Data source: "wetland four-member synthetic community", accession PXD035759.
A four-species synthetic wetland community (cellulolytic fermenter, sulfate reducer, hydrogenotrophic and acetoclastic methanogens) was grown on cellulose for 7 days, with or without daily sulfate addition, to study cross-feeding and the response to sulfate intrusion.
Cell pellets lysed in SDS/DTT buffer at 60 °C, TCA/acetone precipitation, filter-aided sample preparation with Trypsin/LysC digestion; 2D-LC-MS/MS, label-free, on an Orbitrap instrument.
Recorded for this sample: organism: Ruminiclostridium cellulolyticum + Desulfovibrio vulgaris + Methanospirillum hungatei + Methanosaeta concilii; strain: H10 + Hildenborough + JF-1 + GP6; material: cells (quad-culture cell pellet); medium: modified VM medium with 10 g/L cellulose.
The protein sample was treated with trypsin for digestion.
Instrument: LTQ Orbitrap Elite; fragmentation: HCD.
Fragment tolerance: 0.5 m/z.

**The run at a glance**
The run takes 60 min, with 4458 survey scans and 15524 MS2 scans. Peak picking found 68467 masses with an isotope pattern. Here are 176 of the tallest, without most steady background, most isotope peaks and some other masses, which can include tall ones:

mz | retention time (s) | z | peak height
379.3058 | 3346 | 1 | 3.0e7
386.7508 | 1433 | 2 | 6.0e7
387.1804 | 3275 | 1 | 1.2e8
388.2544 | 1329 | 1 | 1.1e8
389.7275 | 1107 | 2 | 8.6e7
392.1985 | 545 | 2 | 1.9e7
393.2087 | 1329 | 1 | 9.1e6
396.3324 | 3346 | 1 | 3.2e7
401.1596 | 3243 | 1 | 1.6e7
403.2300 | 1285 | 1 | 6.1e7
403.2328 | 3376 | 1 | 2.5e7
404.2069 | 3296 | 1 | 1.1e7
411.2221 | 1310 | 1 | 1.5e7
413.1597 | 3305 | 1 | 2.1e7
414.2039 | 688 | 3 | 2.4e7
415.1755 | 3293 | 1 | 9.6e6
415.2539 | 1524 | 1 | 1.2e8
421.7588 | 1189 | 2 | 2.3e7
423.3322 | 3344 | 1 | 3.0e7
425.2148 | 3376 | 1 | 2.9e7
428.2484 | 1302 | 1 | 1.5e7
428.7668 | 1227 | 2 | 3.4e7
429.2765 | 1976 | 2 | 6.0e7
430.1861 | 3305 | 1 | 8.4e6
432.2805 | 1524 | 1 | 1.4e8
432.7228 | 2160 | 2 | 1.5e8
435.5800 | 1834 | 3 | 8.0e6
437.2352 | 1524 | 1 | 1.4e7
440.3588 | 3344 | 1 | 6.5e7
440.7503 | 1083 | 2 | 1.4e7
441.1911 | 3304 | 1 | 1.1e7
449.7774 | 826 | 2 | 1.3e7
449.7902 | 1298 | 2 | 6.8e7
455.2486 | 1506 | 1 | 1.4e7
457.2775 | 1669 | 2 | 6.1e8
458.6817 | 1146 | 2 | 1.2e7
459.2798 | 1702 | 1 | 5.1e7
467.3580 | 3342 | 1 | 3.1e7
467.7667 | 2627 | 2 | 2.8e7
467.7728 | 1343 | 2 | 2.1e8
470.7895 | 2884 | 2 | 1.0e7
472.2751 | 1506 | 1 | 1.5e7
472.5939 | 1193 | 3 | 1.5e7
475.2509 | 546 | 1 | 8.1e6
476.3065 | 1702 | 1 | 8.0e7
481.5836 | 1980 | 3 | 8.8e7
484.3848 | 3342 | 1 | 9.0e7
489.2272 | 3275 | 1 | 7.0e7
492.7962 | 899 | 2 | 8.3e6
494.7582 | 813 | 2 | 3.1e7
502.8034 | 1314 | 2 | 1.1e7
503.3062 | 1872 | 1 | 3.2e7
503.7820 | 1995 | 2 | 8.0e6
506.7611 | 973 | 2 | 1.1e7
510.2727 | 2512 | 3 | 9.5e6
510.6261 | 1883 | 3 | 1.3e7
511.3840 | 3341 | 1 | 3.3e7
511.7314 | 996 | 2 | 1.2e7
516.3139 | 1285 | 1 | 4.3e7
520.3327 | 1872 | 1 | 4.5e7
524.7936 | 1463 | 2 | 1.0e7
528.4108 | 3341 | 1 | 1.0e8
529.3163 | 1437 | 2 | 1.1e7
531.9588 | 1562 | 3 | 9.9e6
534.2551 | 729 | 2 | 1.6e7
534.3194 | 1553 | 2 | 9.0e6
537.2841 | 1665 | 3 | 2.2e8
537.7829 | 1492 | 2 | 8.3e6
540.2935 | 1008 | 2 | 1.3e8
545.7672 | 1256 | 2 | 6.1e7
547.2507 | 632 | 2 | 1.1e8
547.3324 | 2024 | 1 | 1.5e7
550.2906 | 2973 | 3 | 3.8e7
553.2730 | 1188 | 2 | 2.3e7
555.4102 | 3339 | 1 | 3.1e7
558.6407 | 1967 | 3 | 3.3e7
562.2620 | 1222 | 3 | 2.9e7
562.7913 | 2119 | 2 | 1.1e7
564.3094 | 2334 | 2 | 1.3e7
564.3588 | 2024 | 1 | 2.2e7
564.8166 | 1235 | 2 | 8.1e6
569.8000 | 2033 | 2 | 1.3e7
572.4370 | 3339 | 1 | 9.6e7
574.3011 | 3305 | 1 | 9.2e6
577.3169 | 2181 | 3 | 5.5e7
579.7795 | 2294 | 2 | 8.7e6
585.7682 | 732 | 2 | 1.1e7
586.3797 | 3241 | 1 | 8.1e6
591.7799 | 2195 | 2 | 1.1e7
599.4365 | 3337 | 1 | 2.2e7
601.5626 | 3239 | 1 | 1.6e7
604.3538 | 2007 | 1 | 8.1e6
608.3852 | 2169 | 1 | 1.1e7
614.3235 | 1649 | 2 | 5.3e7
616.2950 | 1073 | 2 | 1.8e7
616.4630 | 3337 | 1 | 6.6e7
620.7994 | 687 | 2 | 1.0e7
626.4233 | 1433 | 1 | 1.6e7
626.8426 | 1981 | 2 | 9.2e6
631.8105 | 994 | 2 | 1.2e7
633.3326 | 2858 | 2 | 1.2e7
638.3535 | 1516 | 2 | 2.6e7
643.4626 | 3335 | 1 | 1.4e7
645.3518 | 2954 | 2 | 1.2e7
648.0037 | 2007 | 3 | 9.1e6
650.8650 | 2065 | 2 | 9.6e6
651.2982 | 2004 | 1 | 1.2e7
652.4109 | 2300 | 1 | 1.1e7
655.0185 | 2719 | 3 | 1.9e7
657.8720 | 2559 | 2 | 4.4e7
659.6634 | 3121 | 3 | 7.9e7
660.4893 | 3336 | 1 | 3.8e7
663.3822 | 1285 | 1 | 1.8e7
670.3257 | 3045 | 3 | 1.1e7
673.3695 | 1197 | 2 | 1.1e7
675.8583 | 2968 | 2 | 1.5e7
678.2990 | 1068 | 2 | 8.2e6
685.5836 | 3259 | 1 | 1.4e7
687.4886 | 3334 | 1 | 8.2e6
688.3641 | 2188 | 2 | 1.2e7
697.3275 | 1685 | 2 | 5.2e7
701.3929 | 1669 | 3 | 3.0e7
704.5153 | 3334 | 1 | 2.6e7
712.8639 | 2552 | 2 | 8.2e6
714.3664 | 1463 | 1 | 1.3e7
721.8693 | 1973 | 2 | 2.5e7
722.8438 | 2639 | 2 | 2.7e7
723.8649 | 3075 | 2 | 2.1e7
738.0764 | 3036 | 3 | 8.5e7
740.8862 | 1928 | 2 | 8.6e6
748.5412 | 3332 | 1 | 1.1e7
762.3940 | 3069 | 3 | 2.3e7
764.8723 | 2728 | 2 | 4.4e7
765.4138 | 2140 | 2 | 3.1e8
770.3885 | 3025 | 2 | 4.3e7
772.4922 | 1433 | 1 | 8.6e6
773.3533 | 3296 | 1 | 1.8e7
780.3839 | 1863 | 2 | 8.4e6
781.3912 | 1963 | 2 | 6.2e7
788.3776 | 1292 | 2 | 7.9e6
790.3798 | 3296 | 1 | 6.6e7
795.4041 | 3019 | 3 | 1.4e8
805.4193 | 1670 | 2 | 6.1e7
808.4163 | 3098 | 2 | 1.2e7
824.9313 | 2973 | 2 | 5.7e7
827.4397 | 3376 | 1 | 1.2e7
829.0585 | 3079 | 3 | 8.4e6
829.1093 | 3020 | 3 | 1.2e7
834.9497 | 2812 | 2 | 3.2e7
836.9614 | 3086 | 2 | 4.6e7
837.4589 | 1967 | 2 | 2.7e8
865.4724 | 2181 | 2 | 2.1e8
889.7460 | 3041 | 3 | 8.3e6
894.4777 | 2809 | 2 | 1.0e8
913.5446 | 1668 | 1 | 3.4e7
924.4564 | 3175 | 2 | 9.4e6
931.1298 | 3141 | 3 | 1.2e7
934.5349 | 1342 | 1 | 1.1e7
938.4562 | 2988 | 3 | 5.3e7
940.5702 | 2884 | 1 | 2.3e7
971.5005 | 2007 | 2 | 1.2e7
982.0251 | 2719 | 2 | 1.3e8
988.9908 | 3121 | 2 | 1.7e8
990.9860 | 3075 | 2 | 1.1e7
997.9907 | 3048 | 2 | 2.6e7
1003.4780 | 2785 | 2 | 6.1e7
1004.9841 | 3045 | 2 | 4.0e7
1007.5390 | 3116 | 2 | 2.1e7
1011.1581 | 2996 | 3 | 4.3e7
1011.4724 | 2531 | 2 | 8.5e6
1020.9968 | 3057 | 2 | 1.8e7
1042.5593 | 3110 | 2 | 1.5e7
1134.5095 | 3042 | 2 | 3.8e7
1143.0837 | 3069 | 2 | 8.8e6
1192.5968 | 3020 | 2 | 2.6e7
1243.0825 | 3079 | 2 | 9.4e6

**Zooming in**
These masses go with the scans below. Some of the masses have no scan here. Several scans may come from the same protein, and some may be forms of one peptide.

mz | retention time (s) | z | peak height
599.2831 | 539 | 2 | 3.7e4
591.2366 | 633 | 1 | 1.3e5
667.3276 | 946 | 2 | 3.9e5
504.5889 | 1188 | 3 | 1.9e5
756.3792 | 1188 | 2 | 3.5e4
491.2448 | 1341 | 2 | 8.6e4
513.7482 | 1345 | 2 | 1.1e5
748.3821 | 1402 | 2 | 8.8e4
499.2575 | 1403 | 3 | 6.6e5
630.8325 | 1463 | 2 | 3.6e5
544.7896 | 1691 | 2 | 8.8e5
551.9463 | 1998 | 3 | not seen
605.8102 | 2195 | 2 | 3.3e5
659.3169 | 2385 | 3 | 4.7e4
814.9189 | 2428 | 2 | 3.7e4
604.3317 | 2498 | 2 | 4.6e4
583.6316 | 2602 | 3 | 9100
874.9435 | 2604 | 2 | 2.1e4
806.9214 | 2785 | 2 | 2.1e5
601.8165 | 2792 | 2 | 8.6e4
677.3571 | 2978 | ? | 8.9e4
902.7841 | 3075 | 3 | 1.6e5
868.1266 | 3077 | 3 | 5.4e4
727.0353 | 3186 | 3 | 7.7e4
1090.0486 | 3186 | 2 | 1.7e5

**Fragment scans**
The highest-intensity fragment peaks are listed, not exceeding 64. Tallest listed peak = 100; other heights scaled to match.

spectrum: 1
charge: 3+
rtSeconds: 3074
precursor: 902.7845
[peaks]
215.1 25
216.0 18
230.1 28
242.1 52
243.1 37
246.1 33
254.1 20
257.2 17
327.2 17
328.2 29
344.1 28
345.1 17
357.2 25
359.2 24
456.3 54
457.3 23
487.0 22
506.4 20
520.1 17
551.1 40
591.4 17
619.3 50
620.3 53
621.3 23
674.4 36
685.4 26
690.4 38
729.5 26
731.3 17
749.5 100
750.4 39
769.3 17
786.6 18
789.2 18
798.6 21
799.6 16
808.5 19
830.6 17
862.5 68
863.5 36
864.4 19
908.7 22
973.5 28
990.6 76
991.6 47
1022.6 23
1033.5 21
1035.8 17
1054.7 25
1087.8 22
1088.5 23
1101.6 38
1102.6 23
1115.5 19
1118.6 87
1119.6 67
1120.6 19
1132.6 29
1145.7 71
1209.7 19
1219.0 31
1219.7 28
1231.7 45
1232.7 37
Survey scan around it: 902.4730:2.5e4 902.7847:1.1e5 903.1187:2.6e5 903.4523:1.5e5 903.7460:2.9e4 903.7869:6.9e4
What each peak is: 246.1 y2+ +VK; 359.2 y3+ +I; 506.4 y4+ +M[Oxidation]; 620.3 y5+ +N; 749.5 y6+ +E; 862.5 y7+ +I; 990.6 y8+ +Q; 1118.6 y9+ +Q; 1231.7 y10+ +I; 215.1 b2+ +VD; 328.2 b3+ +L; 456.3 b4+ +Q; 619.3 b5+ +Y; 690.4 b6+ +A; 1033.5 b9+ +NND; 1132.6 b10+ +V; 674.4 b12++ +NT; 973.5 y8-NH3+; 1115.5 b10-NH3+; 729.5 b13-H2O++; 591.4 a5+; 731.3 y12++ or y6-H2O+; 621.3 y5+ isotope; 750.4 y6+ isotope; 863.5 y7+ isotope; 991.6 y8+ isotope; 1119.6 y9+ isotope; 1232.7 y10+ isotope
Possible identities:
1. VDLQYANNDVNTQIQQIENM[Oxidation]IVK, secure
From: Putative solute-binding component of ABC transporter (Ccel_1987, B8I3J2)

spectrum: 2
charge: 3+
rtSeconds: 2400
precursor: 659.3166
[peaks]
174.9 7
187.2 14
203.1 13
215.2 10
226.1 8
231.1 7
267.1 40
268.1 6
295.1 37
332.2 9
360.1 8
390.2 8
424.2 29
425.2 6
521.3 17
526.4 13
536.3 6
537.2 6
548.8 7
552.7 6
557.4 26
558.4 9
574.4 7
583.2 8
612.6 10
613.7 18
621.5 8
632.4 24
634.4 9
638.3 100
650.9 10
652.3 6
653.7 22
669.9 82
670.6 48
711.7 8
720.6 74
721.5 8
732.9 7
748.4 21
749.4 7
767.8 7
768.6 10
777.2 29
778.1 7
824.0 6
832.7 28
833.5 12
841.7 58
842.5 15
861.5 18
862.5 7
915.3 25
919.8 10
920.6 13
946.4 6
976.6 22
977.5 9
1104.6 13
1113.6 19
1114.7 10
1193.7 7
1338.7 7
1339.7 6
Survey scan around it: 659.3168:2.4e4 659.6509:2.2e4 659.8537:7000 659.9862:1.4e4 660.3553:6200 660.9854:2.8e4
What each peak is: 390.2 y3+ +QSR; 521.3 y4+ +M; 634.4 y5+ +I; 748.4 y6+ +N; 861.5 y7+ +L; 976.6 y8+ +D; 1113.6 y9+ +H; 557.4 y9++; 621.5 y10++ +Q; 1338.7 y11+ +P; 669.9 y11++; 720.6 y12++ +T; 777.2 y13++ +I; 841.7 y14++ +E; 915.3 y15++ +F; 295.1 b2+ +M[Oxidation]F; 424.2 b3+ +E; 638.3 b5+ +IT; 612.6 y10-H2O++; 767.8 y13-H2O++; 832.7 y14-H2O++; 267.1 a2+; 653.7 parent-H2O+++; 425.2 b3+ isotope; 749.4 y6+ isotope; 862.5 y7+ isotope; 977.5 y8+ isotope; 1114.7 y9+ isotope; 1339.7 y11+ isotope
Possible identities:
1. M[Oxidation]FEITPQHDLNIMQSR, secure
From: UDP-N-acetylglucosamine 2-epimerase (non-hydrolyzing) (Ccel_0262, B8I569)

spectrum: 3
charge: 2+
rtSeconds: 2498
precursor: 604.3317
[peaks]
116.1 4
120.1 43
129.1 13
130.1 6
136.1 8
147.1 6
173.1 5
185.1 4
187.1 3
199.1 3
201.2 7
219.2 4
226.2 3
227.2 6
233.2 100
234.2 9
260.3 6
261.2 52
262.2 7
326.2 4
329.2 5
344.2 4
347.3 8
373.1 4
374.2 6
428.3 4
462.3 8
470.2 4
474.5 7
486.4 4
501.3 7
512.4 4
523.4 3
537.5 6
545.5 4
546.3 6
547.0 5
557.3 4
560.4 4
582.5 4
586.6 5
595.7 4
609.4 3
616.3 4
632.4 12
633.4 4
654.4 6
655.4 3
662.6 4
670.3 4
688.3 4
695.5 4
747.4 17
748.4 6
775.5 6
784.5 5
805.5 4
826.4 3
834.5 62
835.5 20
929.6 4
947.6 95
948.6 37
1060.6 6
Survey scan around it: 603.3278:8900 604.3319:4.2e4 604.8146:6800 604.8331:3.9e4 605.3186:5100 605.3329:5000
What each peak is: 147.1 y1+ +K; 260.3 y2+ +I; 347.3 y3+ +S; 462.3 y4+ +D; 632.4 y6+ +GI; 747.4 y7+ +D; 834.5 y8+ +S; 947.6 y9+ +I; 1060.6 y10+ +I; 261.2 b2+ +FI; 129.1 y1-H2O+; 329.2 y3-H2O+; 557.3 y5-H2O+; 929.6 y9-H2O+; 233.2 a2+; 748.4 y7+ isotope; 835.5 y8+ isotope
Possible identities:
1. FIISDGIDSIK, secure
From: Lipoprotein (Ccel_1563, B8I2C2)

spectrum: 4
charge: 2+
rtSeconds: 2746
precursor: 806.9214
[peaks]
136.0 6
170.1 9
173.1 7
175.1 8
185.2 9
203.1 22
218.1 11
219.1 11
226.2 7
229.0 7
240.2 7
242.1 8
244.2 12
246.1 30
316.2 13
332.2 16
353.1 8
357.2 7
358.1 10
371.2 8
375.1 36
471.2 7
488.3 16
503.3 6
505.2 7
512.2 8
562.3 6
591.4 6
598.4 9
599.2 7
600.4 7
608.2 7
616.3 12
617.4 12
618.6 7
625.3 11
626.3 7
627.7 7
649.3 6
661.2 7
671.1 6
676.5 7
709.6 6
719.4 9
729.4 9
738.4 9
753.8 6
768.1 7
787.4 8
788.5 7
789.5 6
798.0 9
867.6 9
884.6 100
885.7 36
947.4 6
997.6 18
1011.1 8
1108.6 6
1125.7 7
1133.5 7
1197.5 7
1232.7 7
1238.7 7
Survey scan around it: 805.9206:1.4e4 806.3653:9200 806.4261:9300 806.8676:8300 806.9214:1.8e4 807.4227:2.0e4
What each peak is: 503.3 y4+; 787.4 y7+ +GIN; 884.6 y8+ +P; 997.6 y9+ +I; 1125.7 y10+ +Q; 1238.7 y11+ +L; 246.1 b2+ +NM; 375.1 b3+ +E; 488.3 b4+ +L; 616.3 b5+ +Q; 729.4 b6+ +I; 371.2 y3-H2O+; 1108.6 y10-NH3+; 229.0 b2-NH3+; 357.2 b3-H2O+; 358.1 b3-NH3+; 471.2 b4-NH3+; 598.4 b5-H2O+; 218.1 a2+; 798.0 parent-H2O++; 885.7 y8+ isotope
Possible identities:
1. NMELQIPGINNEIK, secure
From: Outer membrane protein-like protein (Ccel_3396, B8I1P9)

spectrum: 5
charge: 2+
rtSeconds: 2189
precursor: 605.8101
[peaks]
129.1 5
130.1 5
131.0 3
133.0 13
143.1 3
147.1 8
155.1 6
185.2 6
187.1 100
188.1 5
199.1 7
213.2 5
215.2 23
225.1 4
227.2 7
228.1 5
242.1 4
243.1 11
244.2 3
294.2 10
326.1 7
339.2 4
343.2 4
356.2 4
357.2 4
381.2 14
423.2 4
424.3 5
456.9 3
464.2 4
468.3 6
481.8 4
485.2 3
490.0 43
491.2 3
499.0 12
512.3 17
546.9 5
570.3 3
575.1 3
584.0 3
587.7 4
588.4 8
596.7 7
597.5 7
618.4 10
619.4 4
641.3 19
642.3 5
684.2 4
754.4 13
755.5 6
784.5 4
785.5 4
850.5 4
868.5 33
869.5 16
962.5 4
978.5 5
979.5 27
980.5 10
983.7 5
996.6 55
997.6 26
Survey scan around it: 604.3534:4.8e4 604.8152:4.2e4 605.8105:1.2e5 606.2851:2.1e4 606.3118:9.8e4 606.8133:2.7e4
What each peak is: 147.1 y1+ +K; 294.2 y2+ +F; 381.2 y3+ +S; 512.3 y4+ +M; 641.3 y5+ +E; 754.4 y6+ +L; 868.5 y7+ +N; 996.6 y8+ +Q; 499.0 y8++; 215.2 b2+ +TL; 343.2 b3+ +Q; 570.3 b5+ +NL; 129.1 y1-H2O+; 130.1 y1-NH3+; 850.5 y7-H2O+; 978.5 y8-H2O+; 979.5 y8-NH3+; 490.0 y8-H2O++; 326.1 b3-NH3+; 187.1 a2+; 642.3 y5+ isotope; 755.5 y6+ isotope; 869.5 y7+ isotope; 980.5 y8-NH3+ isotope; 997.6 y8+ isotope
Possible identities:
1. TLQNLEMSFK, secure
From: Outer membrane protein-like protein (Ccel_3396, B8I1P9)

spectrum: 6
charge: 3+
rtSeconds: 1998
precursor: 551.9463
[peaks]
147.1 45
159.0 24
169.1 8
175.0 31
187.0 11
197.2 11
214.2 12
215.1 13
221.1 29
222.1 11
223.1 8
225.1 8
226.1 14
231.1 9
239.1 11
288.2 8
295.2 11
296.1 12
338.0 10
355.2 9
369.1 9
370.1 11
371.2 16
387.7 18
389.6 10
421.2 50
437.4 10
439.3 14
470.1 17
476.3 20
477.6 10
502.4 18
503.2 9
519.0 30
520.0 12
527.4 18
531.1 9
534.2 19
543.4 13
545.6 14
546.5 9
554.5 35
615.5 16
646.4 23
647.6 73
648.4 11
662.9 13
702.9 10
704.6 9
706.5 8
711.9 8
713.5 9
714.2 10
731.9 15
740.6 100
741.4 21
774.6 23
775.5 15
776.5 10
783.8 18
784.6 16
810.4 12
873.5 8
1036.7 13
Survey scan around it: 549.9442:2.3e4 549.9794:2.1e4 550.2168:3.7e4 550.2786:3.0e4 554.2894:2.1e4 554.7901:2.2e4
What each peak is: 476.3 y5+; 646.4 y7+ +GI; 774.6 y8+ +K; 387.7 y8++; 873.5 y9+ +V; 437.4 y9++; 1036.7 y10+ +Y; 519.0 y10++; 554.5 y11++ +A; 647.6 y12++ +W; 711.9 y13++ +E; 740.6 y14++ +G; 783.8 y15++ +S; 175.0 b2+ +SS; 214.2 b3-H2O+; 147.1 y1+ or a2+; 159.0 imm(W); 775.5 y8+ isotope
Possible identities:
1. SSGEWAYVKGIGTNGK, secure
From: SH3 type 3 domain protein (Ccel_0830, B8I8H4)

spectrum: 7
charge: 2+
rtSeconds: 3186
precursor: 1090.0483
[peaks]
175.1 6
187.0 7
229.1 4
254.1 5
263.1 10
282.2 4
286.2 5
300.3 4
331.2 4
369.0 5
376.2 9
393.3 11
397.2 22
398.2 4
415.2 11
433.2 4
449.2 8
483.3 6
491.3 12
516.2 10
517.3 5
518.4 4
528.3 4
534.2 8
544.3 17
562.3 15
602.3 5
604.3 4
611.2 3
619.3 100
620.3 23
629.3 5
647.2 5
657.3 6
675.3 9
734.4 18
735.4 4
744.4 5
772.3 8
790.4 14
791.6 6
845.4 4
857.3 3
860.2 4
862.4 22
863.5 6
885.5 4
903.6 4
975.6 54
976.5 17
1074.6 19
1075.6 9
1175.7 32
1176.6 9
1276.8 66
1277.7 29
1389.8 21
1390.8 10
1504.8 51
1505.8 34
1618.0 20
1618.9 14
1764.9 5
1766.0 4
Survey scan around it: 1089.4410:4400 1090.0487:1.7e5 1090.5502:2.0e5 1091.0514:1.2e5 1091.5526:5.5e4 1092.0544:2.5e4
What each peak is: 175.1 y1+ +R; 393.3 y3+ +AF; 619.3 y5+ +PE; 734.4 y6+ +D; 862.4 y7+ +Q; 975.6 y8+ +L; 1074.6 y9+ +V; 1175.7 y10+ +T; 1276.8 y11+ +T; 1389.8 y12+ +I; 1504.8 y13+ +D; 1618.0 y14+ +I; 1764.9 y15+ +F; 187.0 b2+ +EG; 300.3 b3+ +I; 415.2 b4+ +D; 562.3 b5+ +F; 675.3 b6+ +I; 790.4 b7+ +D; 903.6 b8+ +I; 376.2 y3-NH3+; 602.3 y5-NH3+; 845.4 y7-NH3+; 282.2 b3-H2O+; 397.2 b4-H2O+; 544.3 b5-H2O+; 657.3 b6-H2O+; 772.3 b7-H2O+; 885.5 b8-H2O+; 534.2 a5+; 620.3 y5+ isotope; 735.4 y6+ isotope; 791.6 b7+ isotope; 863.5 y7+ isotope; 976.5 y8+ isotope; 1075.6 y9+ isotope; 1176.6 y10+ isotope; 1277.7 y11+ isotope; 1390.8 y12+ isotope; 1505.8 y13+ isotope; 1618.9 y14+ isotope; 1766.0 y15+ isotope
Possible identities:
1. EGIDFIDITTVLQDPEAFR, secure
From: Adenine phosphoribosyltransferase (apt, B8I3F7)

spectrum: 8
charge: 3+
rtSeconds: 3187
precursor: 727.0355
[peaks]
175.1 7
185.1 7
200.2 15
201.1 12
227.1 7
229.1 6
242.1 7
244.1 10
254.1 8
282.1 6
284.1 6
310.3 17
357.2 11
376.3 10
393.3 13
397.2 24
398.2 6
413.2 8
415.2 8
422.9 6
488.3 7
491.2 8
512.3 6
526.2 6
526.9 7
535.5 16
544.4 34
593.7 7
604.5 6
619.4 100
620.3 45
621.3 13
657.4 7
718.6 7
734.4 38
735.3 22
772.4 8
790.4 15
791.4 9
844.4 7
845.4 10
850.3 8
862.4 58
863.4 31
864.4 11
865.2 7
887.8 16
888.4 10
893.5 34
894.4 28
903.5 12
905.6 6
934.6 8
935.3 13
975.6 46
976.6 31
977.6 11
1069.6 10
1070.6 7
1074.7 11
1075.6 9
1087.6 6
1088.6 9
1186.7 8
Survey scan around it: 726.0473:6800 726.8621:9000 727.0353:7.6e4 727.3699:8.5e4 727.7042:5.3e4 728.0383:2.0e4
Same neutral mass as scan 7, at another charge and at about the same time. Shared peaks include that scan's b8+, y1+, y3+, y5+, y6+, y7+, y8+ and y9+.
What each peak is: 175.1 y1+ +R; 393.3 y3+ +AF; 619.4 y5+ +PE; 310.3 y5++; 734.4 y6+ +D; 862.4 y7+ +Q; 975.6 y8+ +L; 488.3 y8++; 1074.7 y9+ +V; 415.2 b4+; 790.4 b7+ +FID; 903.5 b8+ +I; 376.3 y3-NH3+; 844.4 y7-H2O+; 845.4 y7-NH3+; 397.2 b4-H2O+; 657.4 b6-H2O+; 1087.6 b10-H2O+; 1186.7 b11-H2O+; 544.4 b10-H2O++ or b5-H2O+; 398.2 b4-H2O+ isotope; 620.3 y5+ isotope; 735.3 y6+ isotope; 791.4 b7+ isotope; 863.4 y7+ isotope; 976.6 y8+ isotope; 1075.6 y9+ isotope
Possible identities:
1. EGIDFIDITTVLQDPEAFR, secure
From: Adenine phosphoribosyltransferase (apt, B8I3F7)

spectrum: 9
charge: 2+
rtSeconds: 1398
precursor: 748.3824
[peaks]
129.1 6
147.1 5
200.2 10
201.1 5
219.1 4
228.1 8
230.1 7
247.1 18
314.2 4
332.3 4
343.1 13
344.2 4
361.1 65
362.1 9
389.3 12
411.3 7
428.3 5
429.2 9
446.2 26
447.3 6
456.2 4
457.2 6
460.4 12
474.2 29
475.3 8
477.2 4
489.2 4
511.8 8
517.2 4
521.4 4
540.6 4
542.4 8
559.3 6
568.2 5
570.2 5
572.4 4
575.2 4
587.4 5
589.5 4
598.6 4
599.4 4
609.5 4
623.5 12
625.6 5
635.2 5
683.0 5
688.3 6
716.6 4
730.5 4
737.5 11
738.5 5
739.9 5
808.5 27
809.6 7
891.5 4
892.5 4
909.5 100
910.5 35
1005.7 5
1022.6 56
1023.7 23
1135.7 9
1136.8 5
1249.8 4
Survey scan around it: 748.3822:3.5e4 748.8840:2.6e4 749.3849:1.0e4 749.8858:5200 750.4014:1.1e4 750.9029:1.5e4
What each peak is: 147.1 y1+ +K; 332.3 y3+ +GK; 389.3 y4+ +G; 460.4 y5+ +A; 623.5 y6+ +Y; 737.5 y7+ +N; 808.5 y8+ +A; 909.5 y9+ +T; 1022.6 y10+ +I; 1135.7 y11+ +L; 1249.8 y12+ +N; 625.6 y12++; 683.0 y13++ +D; 247.1 b2+ +MD; 361.1 b3+ +N; 474.2 b4+ +L; 587.4 b5+ +I; 688.3 b6+ +T; 129.1 y1-H2O+; 314.2 y3-H2O+; 891.5 y9-H2O+; 892.5 y9-NH3+; 1005.7 y10-NH3+; 343.1 b3-H2O+; 456.2 b4-H2O+; 457.2 b4-NH3+; 219.1 a2+; 559.3 a5+; 446.2 a4+ or y9-H2O++; 362.1 b3+ isotope; 475.3 b4+ isotope; 738.5 y7+ isotope; 809.6 y8+ isotope; 910.5 y9+ isotope; 1023.7 y10+ isotope; 1136.8 y11+ isotope
Possible identities:
1. MDNLITANYAGGKK, secure
From: Putative solute-binding component of ABC transporter (Ccel_1987, B8I3J2)

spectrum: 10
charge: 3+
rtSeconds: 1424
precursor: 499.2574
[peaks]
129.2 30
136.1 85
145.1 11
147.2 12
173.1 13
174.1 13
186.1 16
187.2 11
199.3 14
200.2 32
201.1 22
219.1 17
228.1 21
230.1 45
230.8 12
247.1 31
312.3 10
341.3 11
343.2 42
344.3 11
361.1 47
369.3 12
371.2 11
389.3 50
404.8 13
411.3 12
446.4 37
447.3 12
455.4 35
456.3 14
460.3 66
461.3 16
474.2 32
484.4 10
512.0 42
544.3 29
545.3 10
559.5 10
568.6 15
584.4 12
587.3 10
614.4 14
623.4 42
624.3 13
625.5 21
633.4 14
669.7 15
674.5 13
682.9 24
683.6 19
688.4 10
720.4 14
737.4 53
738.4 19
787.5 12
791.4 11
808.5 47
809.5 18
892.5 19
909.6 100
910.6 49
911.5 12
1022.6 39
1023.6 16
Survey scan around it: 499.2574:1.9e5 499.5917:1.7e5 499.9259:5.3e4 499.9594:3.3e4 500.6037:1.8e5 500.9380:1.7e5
The same neutral mass as scan 9, at another charge and at about the same time. Recurring here: that scan's y5+, y6+, y7+, y8+, y9+, y10+, y12++ and y13++.
What each peak is: 147.2 y1+ +K; 389.3 y4+ +GGK; 460.3 y5+ +A; 623.4 y6+ +Y; 312.3 y6++; 737.4 y7+ +N; 369.3 y7++; 808.5 y8+ +A; 404.8 y8++; 909.6 y9+ +T; 455.4 y9++; 1022.6 y10+ +I; 512.0 y10++; 568.6 y11++ +L; 625.5 y12++ +N; 682.9 y13++ +D; 247.1 b2+ +MD; 361.1 b3+ +N; 474.2 b4+ +L; 587.3 b5+ +I; 688.4 b6+ +T; 129.2 y1-H2O+; 720.4 y7-NH3+; 791.4 y8-NH3+; 892.5 y9-NH3+; 219.1 a2+; 371.2 y4-H2O+ or b7-H2O++; 136.1 imm(Y); 461.3 y5+ isotope; 624.3 y6+ isotope; 738.4 y7+ isotope; 809.5 y8+ isotope; 910.6 y9+ isotope; 1023.6 y10+ isotope
Possible identities:
1. MDNLITANYAGGKK, secure
From: Putative solute-binding component of ABC transporter (Ccel_1987, B8I3J2)

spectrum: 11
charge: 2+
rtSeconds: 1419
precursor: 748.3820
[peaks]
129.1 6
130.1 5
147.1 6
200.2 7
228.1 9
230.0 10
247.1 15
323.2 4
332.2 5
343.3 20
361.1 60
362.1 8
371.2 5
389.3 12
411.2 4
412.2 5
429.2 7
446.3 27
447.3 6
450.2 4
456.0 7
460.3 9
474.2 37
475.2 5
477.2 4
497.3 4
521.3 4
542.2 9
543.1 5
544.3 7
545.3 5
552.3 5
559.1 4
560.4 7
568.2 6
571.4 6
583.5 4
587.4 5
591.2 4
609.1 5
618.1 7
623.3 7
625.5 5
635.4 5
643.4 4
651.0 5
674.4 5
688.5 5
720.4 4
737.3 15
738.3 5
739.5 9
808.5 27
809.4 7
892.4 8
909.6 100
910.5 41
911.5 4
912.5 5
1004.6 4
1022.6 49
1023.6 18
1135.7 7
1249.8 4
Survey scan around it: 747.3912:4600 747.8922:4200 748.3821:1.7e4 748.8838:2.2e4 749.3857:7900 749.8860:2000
Same precursor as scan 9 and at about the same time. The peaks in common include scan 9's y6+, y7+, y8+, y9+, y10+, y11+, y12+ and y12++.
What each peak is: 147.1 y1+ +K; 332.2 y3+ +GK; 389.3 y4+ +G; 460.3 y5+ +A; 623.3 y6+ +Y; 737.3 y7+ +N; 808.5 y8+ +A; 909.6 y9+ +T; 1022.6 y10+ +I; 1135.7 y11+ +L; 1249.8 y12+ +N; 625.5 y12++; 247.1 b2+ +MD; 361.1 b3+ +N; 474.2 b4+ +L; 587.4 b5+ +I; 129.1 y1-H2O+; 720.4 y7-NH3+; 892.4 y9-NH3+; 1004.6 y10-H2O+; 230.0 b2-NH3+; 446.3 a4+; 739.5 parent-H2O++; 362.1 b3+ isotope; 475.2 b4+ isotope; 738.3 y7+ isotope; 809.4 y8+ isotope; 910.5 y9+ isotope; 1023.6 y10+ isotope
Possible identities:
1. MDNLITANYAGGKK, secure
From: Putative solute-binding component of ABC transporter (Ccel_1987, B8I3J2)

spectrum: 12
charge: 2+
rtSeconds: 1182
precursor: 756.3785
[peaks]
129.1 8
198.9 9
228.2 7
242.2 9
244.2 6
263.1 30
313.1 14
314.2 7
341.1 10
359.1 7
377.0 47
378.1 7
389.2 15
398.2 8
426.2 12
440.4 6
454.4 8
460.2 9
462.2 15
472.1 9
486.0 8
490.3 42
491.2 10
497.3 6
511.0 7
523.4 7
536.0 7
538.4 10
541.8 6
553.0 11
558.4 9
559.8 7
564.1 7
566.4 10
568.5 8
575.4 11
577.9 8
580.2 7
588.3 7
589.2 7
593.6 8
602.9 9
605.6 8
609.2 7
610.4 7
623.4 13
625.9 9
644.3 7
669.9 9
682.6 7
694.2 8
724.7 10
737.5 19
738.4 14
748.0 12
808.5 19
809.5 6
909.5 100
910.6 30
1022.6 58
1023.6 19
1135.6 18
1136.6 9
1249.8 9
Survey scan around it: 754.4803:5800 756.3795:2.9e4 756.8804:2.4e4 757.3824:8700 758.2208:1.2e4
Relative to scan 10, the neutral mass is about 15.99 Da heavier. The peaks in common include scan 10's y4+, y5+, y6+, y7+, y8+, y9+, y10+ and y11++. Shifted by that mass: that scan's b2+ to 263.1, b3+ to 377.0, b4+ to 490.3.
What each peak is: 389.2 y4+; 460.2 y5+ +A; 623.4 y6+ +Y; 737.5 y7+ +N; 808.5 y8+ +A; 909.5 y9+ +T; 1022.6 y10+ +I; 1135.6 y11+ +L; 568.5 y11++; 1249.8 y12+ +N; 263.1 b2+ +M[Oxidation]D; 377.0 b3+ +N; 490.3 b4+ +L; 129.1 y1-H2O+; 359.1 b3-H2O+; 472.1 b4-H2O+; 462.2 a4+; 575.4 a5+; 378.1 b3+ isotope; 491.2 b4+ isotope; 809.5 y8+ isotope; 910.6 y9+ isotope; 1023.6 y10+ isotope; 1136.6 y11+ isotope
Possible identities:
1. M[Oxidation]DNLITANYAGGKK, secure
From: Putative solute-binding component of ABC transporter (Ccel_1987, B8I3J2)

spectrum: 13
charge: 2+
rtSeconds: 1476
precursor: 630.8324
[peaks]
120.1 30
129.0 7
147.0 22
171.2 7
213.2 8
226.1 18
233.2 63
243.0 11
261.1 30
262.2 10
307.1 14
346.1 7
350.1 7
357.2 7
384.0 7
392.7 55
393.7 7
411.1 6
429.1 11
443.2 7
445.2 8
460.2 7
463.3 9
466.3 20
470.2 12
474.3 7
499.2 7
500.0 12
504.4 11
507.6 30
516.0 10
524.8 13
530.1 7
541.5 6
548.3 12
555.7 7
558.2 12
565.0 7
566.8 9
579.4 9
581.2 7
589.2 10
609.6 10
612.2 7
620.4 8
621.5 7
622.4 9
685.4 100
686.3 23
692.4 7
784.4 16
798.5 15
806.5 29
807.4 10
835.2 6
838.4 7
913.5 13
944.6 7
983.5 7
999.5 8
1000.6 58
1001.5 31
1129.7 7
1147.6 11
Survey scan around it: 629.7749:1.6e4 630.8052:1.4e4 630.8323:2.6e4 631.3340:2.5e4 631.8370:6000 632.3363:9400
What each peak is: 147.0 y1+ +K; 346.1 y3+ +AQ; 460.2 y4+ +N; 685.4 y6+ +PQ; 798.5 y7+ +L; 913.5 y8+ +D; 1000.6 y9+ +S; 1147.6 y10+ +F; 261.1 b2+ +LF; 463.3 b4+ +SD; 129.0 y1-H2O+; 443.2 y4-NH3+; 983.5 y9-NH3+; 1129.7 y10-H2O+; 243.0 b2-H2O+; 445.2 b4-H2O+; 558.2 b5-H2O+; 784.4 b7-NH3+; 233.2 a2+; 548.3 a5+; 120.1 imm(F); 686.3 y6+ isotope; 1001.5 y9+ isotope
Possible identities:
1. LFSDLPQNAQK, secure
From: Adenylosuccinate synthetase (purA, B8I5L3)

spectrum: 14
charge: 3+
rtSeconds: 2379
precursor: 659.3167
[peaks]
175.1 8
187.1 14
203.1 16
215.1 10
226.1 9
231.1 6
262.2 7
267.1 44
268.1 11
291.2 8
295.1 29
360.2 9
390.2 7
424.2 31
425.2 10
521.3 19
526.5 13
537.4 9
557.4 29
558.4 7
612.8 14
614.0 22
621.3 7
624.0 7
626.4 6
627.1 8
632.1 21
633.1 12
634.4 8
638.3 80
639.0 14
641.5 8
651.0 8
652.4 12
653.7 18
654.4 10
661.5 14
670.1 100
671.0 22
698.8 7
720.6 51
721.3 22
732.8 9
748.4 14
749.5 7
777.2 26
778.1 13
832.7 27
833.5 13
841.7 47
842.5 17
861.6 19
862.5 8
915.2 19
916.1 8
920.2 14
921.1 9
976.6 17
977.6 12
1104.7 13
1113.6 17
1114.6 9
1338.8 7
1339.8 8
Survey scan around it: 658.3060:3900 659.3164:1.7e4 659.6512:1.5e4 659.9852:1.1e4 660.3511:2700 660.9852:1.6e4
Same precursor as scan 2 and at about the same time. Recurring here: scan 2's y9+, y9++, y11+, y11++, y12++, y13++, y14++ and y15++.
What each peak is: 175.1 y1+ +R; 262.2 y2+ +S; 390.2 y3+ +Q; 521.3 y4+ +M; 634.4 y5+ +I; 748.4 y6+ +N; 861.6 y7+ +L; 976.6 y8+ +D; 1113.6 y9+ +H; 557.4 y9++; 1338.8 y11+ +PQ; 670.1 y11++; 720.6 y12++ +T; 777.2 y13++ +I; 841.7 y14++ +E; 915.2 y15++ +F; 295.1 b2+ +M[Oxidation]F; 424.2 b3+ +E; 537.4 b4+ +I; 638.3 b5+ +T; 267.1 a2+; 653.7 parent-H2O+++; 425.2 b3+ isotope; 749.5 y6+ isotope; 862.5 y7+ isotope; 977.6 y8+ isotope; 1114.6 y9+ isotope
Possible identities:
1. M[Oxidation]FEITPQHDLNIMQSR, secure
From: UDP-N-acetylglucosamine 2-epimerase (non-hydrolyzing) (Ccel_0262, B8I569)

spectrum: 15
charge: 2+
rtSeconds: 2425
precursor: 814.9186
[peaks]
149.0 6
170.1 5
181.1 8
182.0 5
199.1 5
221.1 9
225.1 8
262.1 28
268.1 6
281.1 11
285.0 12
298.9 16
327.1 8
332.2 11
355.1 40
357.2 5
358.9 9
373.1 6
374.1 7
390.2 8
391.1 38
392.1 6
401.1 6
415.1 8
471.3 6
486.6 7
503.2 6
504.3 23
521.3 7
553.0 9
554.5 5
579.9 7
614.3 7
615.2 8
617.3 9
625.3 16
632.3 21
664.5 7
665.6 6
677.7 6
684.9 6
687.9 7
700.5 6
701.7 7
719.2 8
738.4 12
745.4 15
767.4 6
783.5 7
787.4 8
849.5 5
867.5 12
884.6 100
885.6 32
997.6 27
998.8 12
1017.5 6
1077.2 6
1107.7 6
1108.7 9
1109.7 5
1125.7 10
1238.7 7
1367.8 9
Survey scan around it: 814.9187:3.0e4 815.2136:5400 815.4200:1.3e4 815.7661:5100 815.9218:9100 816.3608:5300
Against scan 4, this peptide measures about 15.99 Da heavier. Shared peaks include scan 4's y4+, y7+, y8+, y9+, y10+ and y11+. Moved by the same mass: that scan's b2+ to 262.1, b3+ to 391.1, b4+ to 504.3, b5+ to 632.3, b6+ to 745.4.
What each peak is: 503.2 y4+; 617.3 y5+ +N; 787.4 y7+ +GI; 884.6 y8+ +P; 997.6 y9+ +I; 1125.7 y10+ +Q; 1238.7 y11+ +L; 1367.8 y12+ +E; 262.1 b2+ +NM[Oxidation]; 391.1 b3+ +E; 504.3 b4+ +L; 632.3 b5+ +Q; 745.4 b6+ +I; 867.5 y8-NH3+; 1107.7 y10-H2O+; 373.1 b3-H2O+; 374.1 b3-NH3+; 614.3 b5-H2O+; 615.2 b5-NH3+; 392.1 b3+ isotope; 885.6 y8+ isotope
Possible identities:
1. NM[Oxidation]ELQIPGINNEIK, secure
From: Outer membrane protein-like protein (Ccel_3396, B8I1P9)

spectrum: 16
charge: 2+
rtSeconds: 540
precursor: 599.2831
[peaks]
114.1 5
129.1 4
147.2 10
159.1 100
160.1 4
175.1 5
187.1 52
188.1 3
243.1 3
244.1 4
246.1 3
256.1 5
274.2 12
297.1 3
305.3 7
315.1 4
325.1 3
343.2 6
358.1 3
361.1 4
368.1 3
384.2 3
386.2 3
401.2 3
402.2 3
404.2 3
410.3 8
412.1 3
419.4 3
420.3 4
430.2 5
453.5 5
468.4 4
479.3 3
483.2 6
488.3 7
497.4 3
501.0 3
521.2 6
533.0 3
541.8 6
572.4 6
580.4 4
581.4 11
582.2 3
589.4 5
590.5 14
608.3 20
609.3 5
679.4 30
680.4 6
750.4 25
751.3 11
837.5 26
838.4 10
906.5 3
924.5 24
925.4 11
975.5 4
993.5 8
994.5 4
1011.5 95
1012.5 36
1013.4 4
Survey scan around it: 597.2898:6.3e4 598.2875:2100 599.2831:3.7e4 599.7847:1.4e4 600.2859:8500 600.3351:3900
What each peak is: 147.2 y1+ +K; 305.3 y3+ +SA; 521.2 y5+ +TD; 608.3 y6+ +S; 679.4 y7+ +A; 750.4 y8+ +A; 837.5 y9+ +S; 924.5 y10+ +S; 1011.5 y11+ +S; 187.1 b2+ +SV; 274.2 b3+ +S; 129.1 y1-H2O+; 906.5 y10-H2O+; 993.5 y11-H2O+; 256.1 b3-H2O+; 343.2 b4-H2O+; 430.2 b5-H2O+; 159.1 a2+; 246.1 a3+; 590.5 parent-H2O++; 609.3 y6+ isotope; 680.4 y7+ isotope; 751.3 y8+ isotope; 838.4 y9+ isotope; 925.4 y10+ isotope; 1012.5 y11+ isotope
Possible identities:
1. SVSSSAASTDSAK, secure
From: Putative solute-binding component of ABC transporter (Ccel_1987, B8I3J2)

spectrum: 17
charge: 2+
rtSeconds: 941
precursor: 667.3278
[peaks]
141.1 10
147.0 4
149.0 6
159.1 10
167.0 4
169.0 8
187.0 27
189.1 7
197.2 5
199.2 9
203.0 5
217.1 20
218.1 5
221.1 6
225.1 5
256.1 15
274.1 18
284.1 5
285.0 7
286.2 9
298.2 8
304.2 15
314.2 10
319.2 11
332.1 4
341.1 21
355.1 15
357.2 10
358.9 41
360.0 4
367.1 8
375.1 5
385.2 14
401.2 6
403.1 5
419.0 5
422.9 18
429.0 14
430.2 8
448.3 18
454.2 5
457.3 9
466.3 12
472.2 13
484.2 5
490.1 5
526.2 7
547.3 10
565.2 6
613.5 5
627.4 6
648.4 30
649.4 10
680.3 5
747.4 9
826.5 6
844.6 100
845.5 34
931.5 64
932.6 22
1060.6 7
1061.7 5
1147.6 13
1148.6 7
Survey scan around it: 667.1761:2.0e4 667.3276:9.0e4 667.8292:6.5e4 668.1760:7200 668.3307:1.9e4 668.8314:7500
What each peak is: 147.0 y1+ +K; 218.1 y2+ +A; 319.2 y3+ +T; 448.3 y4+ +E; 547.3 y5+ +V; 648.4 y6+ +T; 747.4 y7+ +V; 844.6 y8+ +P; 422.9 y8++; 931.5 y9+ +S; 466.3 y9++; 1060.6 y10+ +E; 1147.6 y11+ +S; 187.0 b2+ +AD; 274.1 b3+ +S; 403.1 b4+ +E; 490.1 b5+ +S; 826.5 y8-H2O+; 457.3 y9-H2O++; 169.0 b2-H2O+; 256.1 b3-H2O+; 385.2 b4-H2O+; 472.2 b5-H2O+; 159.1 a2+; 375.1 a4+; 649.4 y6+ isotope; 845.5 y8+ isotope; 932.6 y9+ isotope; 1061.7 y10+ isotope; 1148.6 y11+ isotope
Possible identities:
1. ADSESPVTVETAK, secure
From: Copper amine oxidase domain protein (Ccel_1942, B8I3E7)

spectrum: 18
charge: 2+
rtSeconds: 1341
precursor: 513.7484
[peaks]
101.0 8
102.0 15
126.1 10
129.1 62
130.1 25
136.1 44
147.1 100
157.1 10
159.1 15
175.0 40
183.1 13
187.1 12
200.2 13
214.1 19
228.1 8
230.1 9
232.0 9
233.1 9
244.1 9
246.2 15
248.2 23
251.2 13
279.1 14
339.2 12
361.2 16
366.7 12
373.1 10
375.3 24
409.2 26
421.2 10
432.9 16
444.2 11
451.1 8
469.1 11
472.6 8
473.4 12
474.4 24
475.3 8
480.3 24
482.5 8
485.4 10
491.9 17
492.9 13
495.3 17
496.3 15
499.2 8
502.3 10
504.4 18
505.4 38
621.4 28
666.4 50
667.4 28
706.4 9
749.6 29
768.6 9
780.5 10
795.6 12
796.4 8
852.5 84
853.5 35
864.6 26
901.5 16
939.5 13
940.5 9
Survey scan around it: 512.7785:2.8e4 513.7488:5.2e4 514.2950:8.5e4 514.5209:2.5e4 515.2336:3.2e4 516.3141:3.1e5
Compared with scan 6, this peptide measures about 627.33 Da lighter. Recurring here: scan 6's b2+. Moved by the same mass: scan 6's y9+ to 246.2 (y2+ here), y10+ to 409.2 (y3+ here).
What each peak is: 246.2 y2+ +VK; 409.2 y3+ +Y; 480.3 y4+ +A; 666.4 y5+ +W; 852.5 y7+ +GE; 939.5 y8+ +S; 175.0 b2+ +SS; 232.0 b3+ +G; 361.2 b4+ +E; 129.1 y1-H2O+; 228.1 y2-H2O+; 157.1 b2-H2O+; 214.1 b3-H2O+; 147.1 y1+ or a2+; 136.1 imm(Y); 159.1 imm(W); 667.4 y5+ isotope; 853.5 y7+ isotope; 940.5 y8+ isotope
Possible identities:
1. SSGEWAYVK, secure
From: SH3 type 3 domain protein (Ccel_0830, B8I8H4)

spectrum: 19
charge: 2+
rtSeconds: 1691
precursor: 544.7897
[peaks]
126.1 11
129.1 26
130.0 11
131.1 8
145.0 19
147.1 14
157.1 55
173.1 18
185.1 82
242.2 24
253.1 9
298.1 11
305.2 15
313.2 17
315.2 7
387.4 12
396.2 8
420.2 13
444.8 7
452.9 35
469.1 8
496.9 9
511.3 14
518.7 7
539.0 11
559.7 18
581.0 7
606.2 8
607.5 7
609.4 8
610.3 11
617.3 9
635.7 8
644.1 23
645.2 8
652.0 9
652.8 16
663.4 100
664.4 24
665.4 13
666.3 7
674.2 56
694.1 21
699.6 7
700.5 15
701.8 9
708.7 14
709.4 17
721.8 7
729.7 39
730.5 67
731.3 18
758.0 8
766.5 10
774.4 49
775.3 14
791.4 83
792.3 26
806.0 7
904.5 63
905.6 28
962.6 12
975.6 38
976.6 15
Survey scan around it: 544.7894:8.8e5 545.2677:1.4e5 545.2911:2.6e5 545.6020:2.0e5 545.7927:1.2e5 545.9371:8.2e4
What each peak is: 147.1 y1+ +K; 305.2 y3+ +SA; 420.2 y4+ +D; 606.2 y5+ +W; 663.4 y6+ +G; 791.4 y7+ +Q; 904.5 y8+ +I; 452.9 y8++; 975.6 y9+ +A; 185.1 b2+ +IA; 298.1 b3+ +I; 129.1 y1-H2O+; 766.5 b7-H2O+; 157.1 a2+; 664.4 y6+ isotope; 792.3 y7+ isotope; 905.6 y8+ isotope; 976.6 y9+ isotope
Possible identities:
1. IAIQGWDSAK, secure
From: Putative solute-binding component of ABC transporter (Ccel_1987, B8I3J2)

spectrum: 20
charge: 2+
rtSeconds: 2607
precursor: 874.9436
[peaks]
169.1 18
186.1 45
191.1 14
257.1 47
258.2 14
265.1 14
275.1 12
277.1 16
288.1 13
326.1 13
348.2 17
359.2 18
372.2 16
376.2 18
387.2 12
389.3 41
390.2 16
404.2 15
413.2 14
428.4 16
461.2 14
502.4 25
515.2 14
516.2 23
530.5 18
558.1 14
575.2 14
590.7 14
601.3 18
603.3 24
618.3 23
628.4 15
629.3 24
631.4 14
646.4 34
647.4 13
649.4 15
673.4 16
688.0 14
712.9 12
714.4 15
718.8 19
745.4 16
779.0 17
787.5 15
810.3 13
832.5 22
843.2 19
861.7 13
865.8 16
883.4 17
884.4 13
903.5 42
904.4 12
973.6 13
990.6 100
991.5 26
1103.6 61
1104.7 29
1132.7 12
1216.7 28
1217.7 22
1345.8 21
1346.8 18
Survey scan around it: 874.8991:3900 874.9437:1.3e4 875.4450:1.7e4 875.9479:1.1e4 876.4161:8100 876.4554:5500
What each peak is: 275.1 y2+ +QK; 389.3 y3+ +N; 502.4 y4+ +L; 603.3 y5+ +T; 832.5 y7+ +ND; 903.5 y8+ +A; 990.6 y9+ +S; 1103.6 y10+ +I; 1216.7 y11+ +L; 1345.8 y12+ +E; 673.4 y12++; 186.1 b2+ +AN; 257.1 b3+ +A; 404.2 b4+ +F; 646.4 b6+ +EL; 372.2 y3-NH3+; 169.1 b2-NH3+; 387.2 b4-NH3+; 516.2 b5-NH3+; 628.4 b6-H2O+; 629.3 b6-NH3+; 376.2 a4+; 647.4 b6+ isotope; 904.4 y8+ isotope; 991.5 y9+ isotope; 1104.7 y10+ isotope; 1217.7 y11+ isotope; 1346.8 y12+ isotope
Possible identities:
1. ANAFELISANDTLNQK, secure
From: Radical SAM domain protein (Ccel_0983, B8I985)

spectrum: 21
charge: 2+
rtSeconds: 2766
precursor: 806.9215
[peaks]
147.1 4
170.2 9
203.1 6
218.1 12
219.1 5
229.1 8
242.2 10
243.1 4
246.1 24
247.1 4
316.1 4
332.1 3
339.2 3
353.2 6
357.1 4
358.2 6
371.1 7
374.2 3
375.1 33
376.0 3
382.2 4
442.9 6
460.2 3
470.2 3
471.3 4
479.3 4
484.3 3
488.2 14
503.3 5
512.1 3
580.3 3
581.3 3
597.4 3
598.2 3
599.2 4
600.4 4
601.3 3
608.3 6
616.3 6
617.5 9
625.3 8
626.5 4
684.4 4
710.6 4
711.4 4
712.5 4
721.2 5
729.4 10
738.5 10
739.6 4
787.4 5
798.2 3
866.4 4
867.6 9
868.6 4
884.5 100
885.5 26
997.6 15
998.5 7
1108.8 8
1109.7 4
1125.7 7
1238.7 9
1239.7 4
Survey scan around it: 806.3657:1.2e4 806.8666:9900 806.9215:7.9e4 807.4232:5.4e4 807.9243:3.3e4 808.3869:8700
Same precursor as scan 4 and at about the same time. The peaks in common include scan 4's b5+, b6+, y4+, y7+, y8+, y9+, y10+ and y11+.
What each peak is: 147.1 y1+ +K; 503.3 y4+ +NEI; 617.5 y5+ +N; 787.4 y7+ +GI; 884.5 y8+ +P; 442.9 y8++; 997.6 y9+ +I; 1125.7 y10+ +Q; 1238.7 y11+ +L; 684.4 y12++ +E; 246.1 b2+ +NM; 375.1 b3+ +E; 488.2 b4+ +L; 616.3 b5+ +Q; 729.4 b6+ +I; 242.2 y2-H2O+; 867.6 y8-NH3+; 229.1 b2-NH3+; 357.1 b3-H2O+; 358.2 b3-NH3+; 470.2 b4-H2O+; 471.3 b4-NH3+; 599.2 b5-NH3+; 711.4 b6-H2O+; 218.1 a2+; 460.2 a4+; 376.0 b3+ isotope; 868.6 y8-NH3+ isotope; 885.5 y8+ isotope; 998.5 y9+ isotope; 1239.7 y11+ isotope
Possible identities:
1. NMELQIPGINNEIK, secure
From: Outer membrane protein-like protein (Ccel_3396, B8I1P9)

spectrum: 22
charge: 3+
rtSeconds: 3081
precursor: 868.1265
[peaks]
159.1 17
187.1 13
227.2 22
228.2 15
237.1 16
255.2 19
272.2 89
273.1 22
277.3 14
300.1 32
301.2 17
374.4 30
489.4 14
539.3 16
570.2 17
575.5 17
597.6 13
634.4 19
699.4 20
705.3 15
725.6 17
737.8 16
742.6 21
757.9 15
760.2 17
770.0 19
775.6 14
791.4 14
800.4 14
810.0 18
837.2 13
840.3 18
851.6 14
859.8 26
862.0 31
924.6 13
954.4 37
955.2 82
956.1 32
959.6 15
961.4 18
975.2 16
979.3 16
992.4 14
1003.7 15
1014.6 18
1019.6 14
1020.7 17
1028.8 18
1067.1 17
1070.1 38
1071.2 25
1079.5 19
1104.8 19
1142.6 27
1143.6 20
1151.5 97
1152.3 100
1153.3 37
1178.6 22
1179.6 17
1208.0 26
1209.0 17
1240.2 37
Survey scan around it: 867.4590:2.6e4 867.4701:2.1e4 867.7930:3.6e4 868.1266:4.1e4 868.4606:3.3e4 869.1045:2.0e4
What each peak is: -
Possible identities: no reliable match

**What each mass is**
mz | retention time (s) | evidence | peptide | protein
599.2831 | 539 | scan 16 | SVSSSAASTDSAK | Putative solute-binding component of ABC transporter (B8I3J2)
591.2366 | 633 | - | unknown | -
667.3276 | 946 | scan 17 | ADSESPVTVETAK | Copper amine oxidase domain protein (B8I3E7)
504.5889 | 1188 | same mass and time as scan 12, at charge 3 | M[Oxidation]DNLITANYAGGKK | Putative solute-binding component of ABC transporter (B8I3J2)
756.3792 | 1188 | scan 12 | M[Oxidation]DNLITANYAGGKK | Putative solute-binding component of ABC transporter (B8I3J2)
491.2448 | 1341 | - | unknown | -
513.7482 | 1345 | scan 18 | SSGEWAYVK | SH3 type 3 domain protein (B8I8H4)
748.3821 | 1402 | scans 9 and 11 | MDNLITANYAGGKK | Putative solute-binding component of ABC transporter (B8I3J2)
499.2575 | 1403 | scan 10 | MDNLITANYAGGKK | Putative solute-binding component of ABC transporter (B8I3J2)
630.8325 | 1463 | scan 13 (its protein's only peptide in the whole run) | LFSDLPQNAQK | purA (rests on one peptide)
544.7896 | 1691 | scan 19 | IAIQGWDSAK | Putative solute-binding component of ABC transporter (B8I3J2)
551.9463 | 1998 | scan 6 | SSGEWAYVKGIGTNGK | SH3 type 3 domain protein (B8I8H4)
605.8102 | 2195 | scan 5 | TLQNLEMSFK | Outer membrane protein-like protein (B8I1P9)
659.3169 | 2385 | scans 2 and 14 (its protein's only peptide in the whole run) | M[Oxidation]FEITPQHDLNIMQSR | UDP-N-acetylglucosamine 2-epimerase (non-hydrolyzing) (B8I569) (rests on one peptide)
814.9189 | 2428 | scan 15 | NM[Oxidation]ELQIPGINNEIK | Outer membrane protein-like protein (B8I1P9)
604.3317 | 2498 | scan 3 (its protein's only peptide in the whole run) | FIISDGIDSIK | Lipoprotein (B8I2C2) (rests on one peptide)
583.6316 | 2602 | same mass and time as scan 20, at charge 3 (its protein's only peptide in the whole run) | ANAFELISANDTLNQK | Radical SAM domain protein (B8I985) (rests on one peptide)
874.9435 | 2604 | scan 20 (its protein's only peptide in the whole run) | ANAFELISANDTLNQK | Radical SAM domain protein (B8I985) (rests on one peptide)
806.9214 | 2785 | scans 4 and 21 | NMELQIPGINNEIK | Outer membrane protein-like protein (B8I1P9)
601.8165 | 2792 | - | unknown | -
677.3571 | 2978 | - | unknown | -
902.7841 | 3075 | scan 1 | VDLQYANNDVNTQIQQIENM[Oxidation]IVK | Putative solute-binding component of ABC transporter (B8I3J2)
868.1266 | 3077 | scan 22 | unknown | -
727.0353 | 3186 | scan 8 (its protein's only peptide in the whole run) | EGIDFIDITTVLQDPEAFR | apt (rests on one peptide)
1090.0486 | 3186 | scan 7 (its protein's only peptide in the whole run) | EGIDFIDITTVLQDPEAFR | apt (rests on one peptide)

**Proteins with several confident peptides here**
- Scans 1, 9, 10, 11, 12, 16 and 19: 4 peptides of Putative solute-binding component of ABC transporter (Ccel_1987, B8I3J2). These scans cover residues 30-42, 83-105, 225-234 and 239-252 of its 378 residues.
- Scans 4, 5, 15 and 21: 2 peptides of Outer membrane protein-like protein (Ccel_3396, B8I1P9). These scans cover residues 221-230 and 307-320 of its 414 residues.
- Scans 6 and 18: 2 peptides of SH3 type 3 domain protein (Ccel_0830, B8I8H4). These scans cover residues 78-93 of its 108 residues.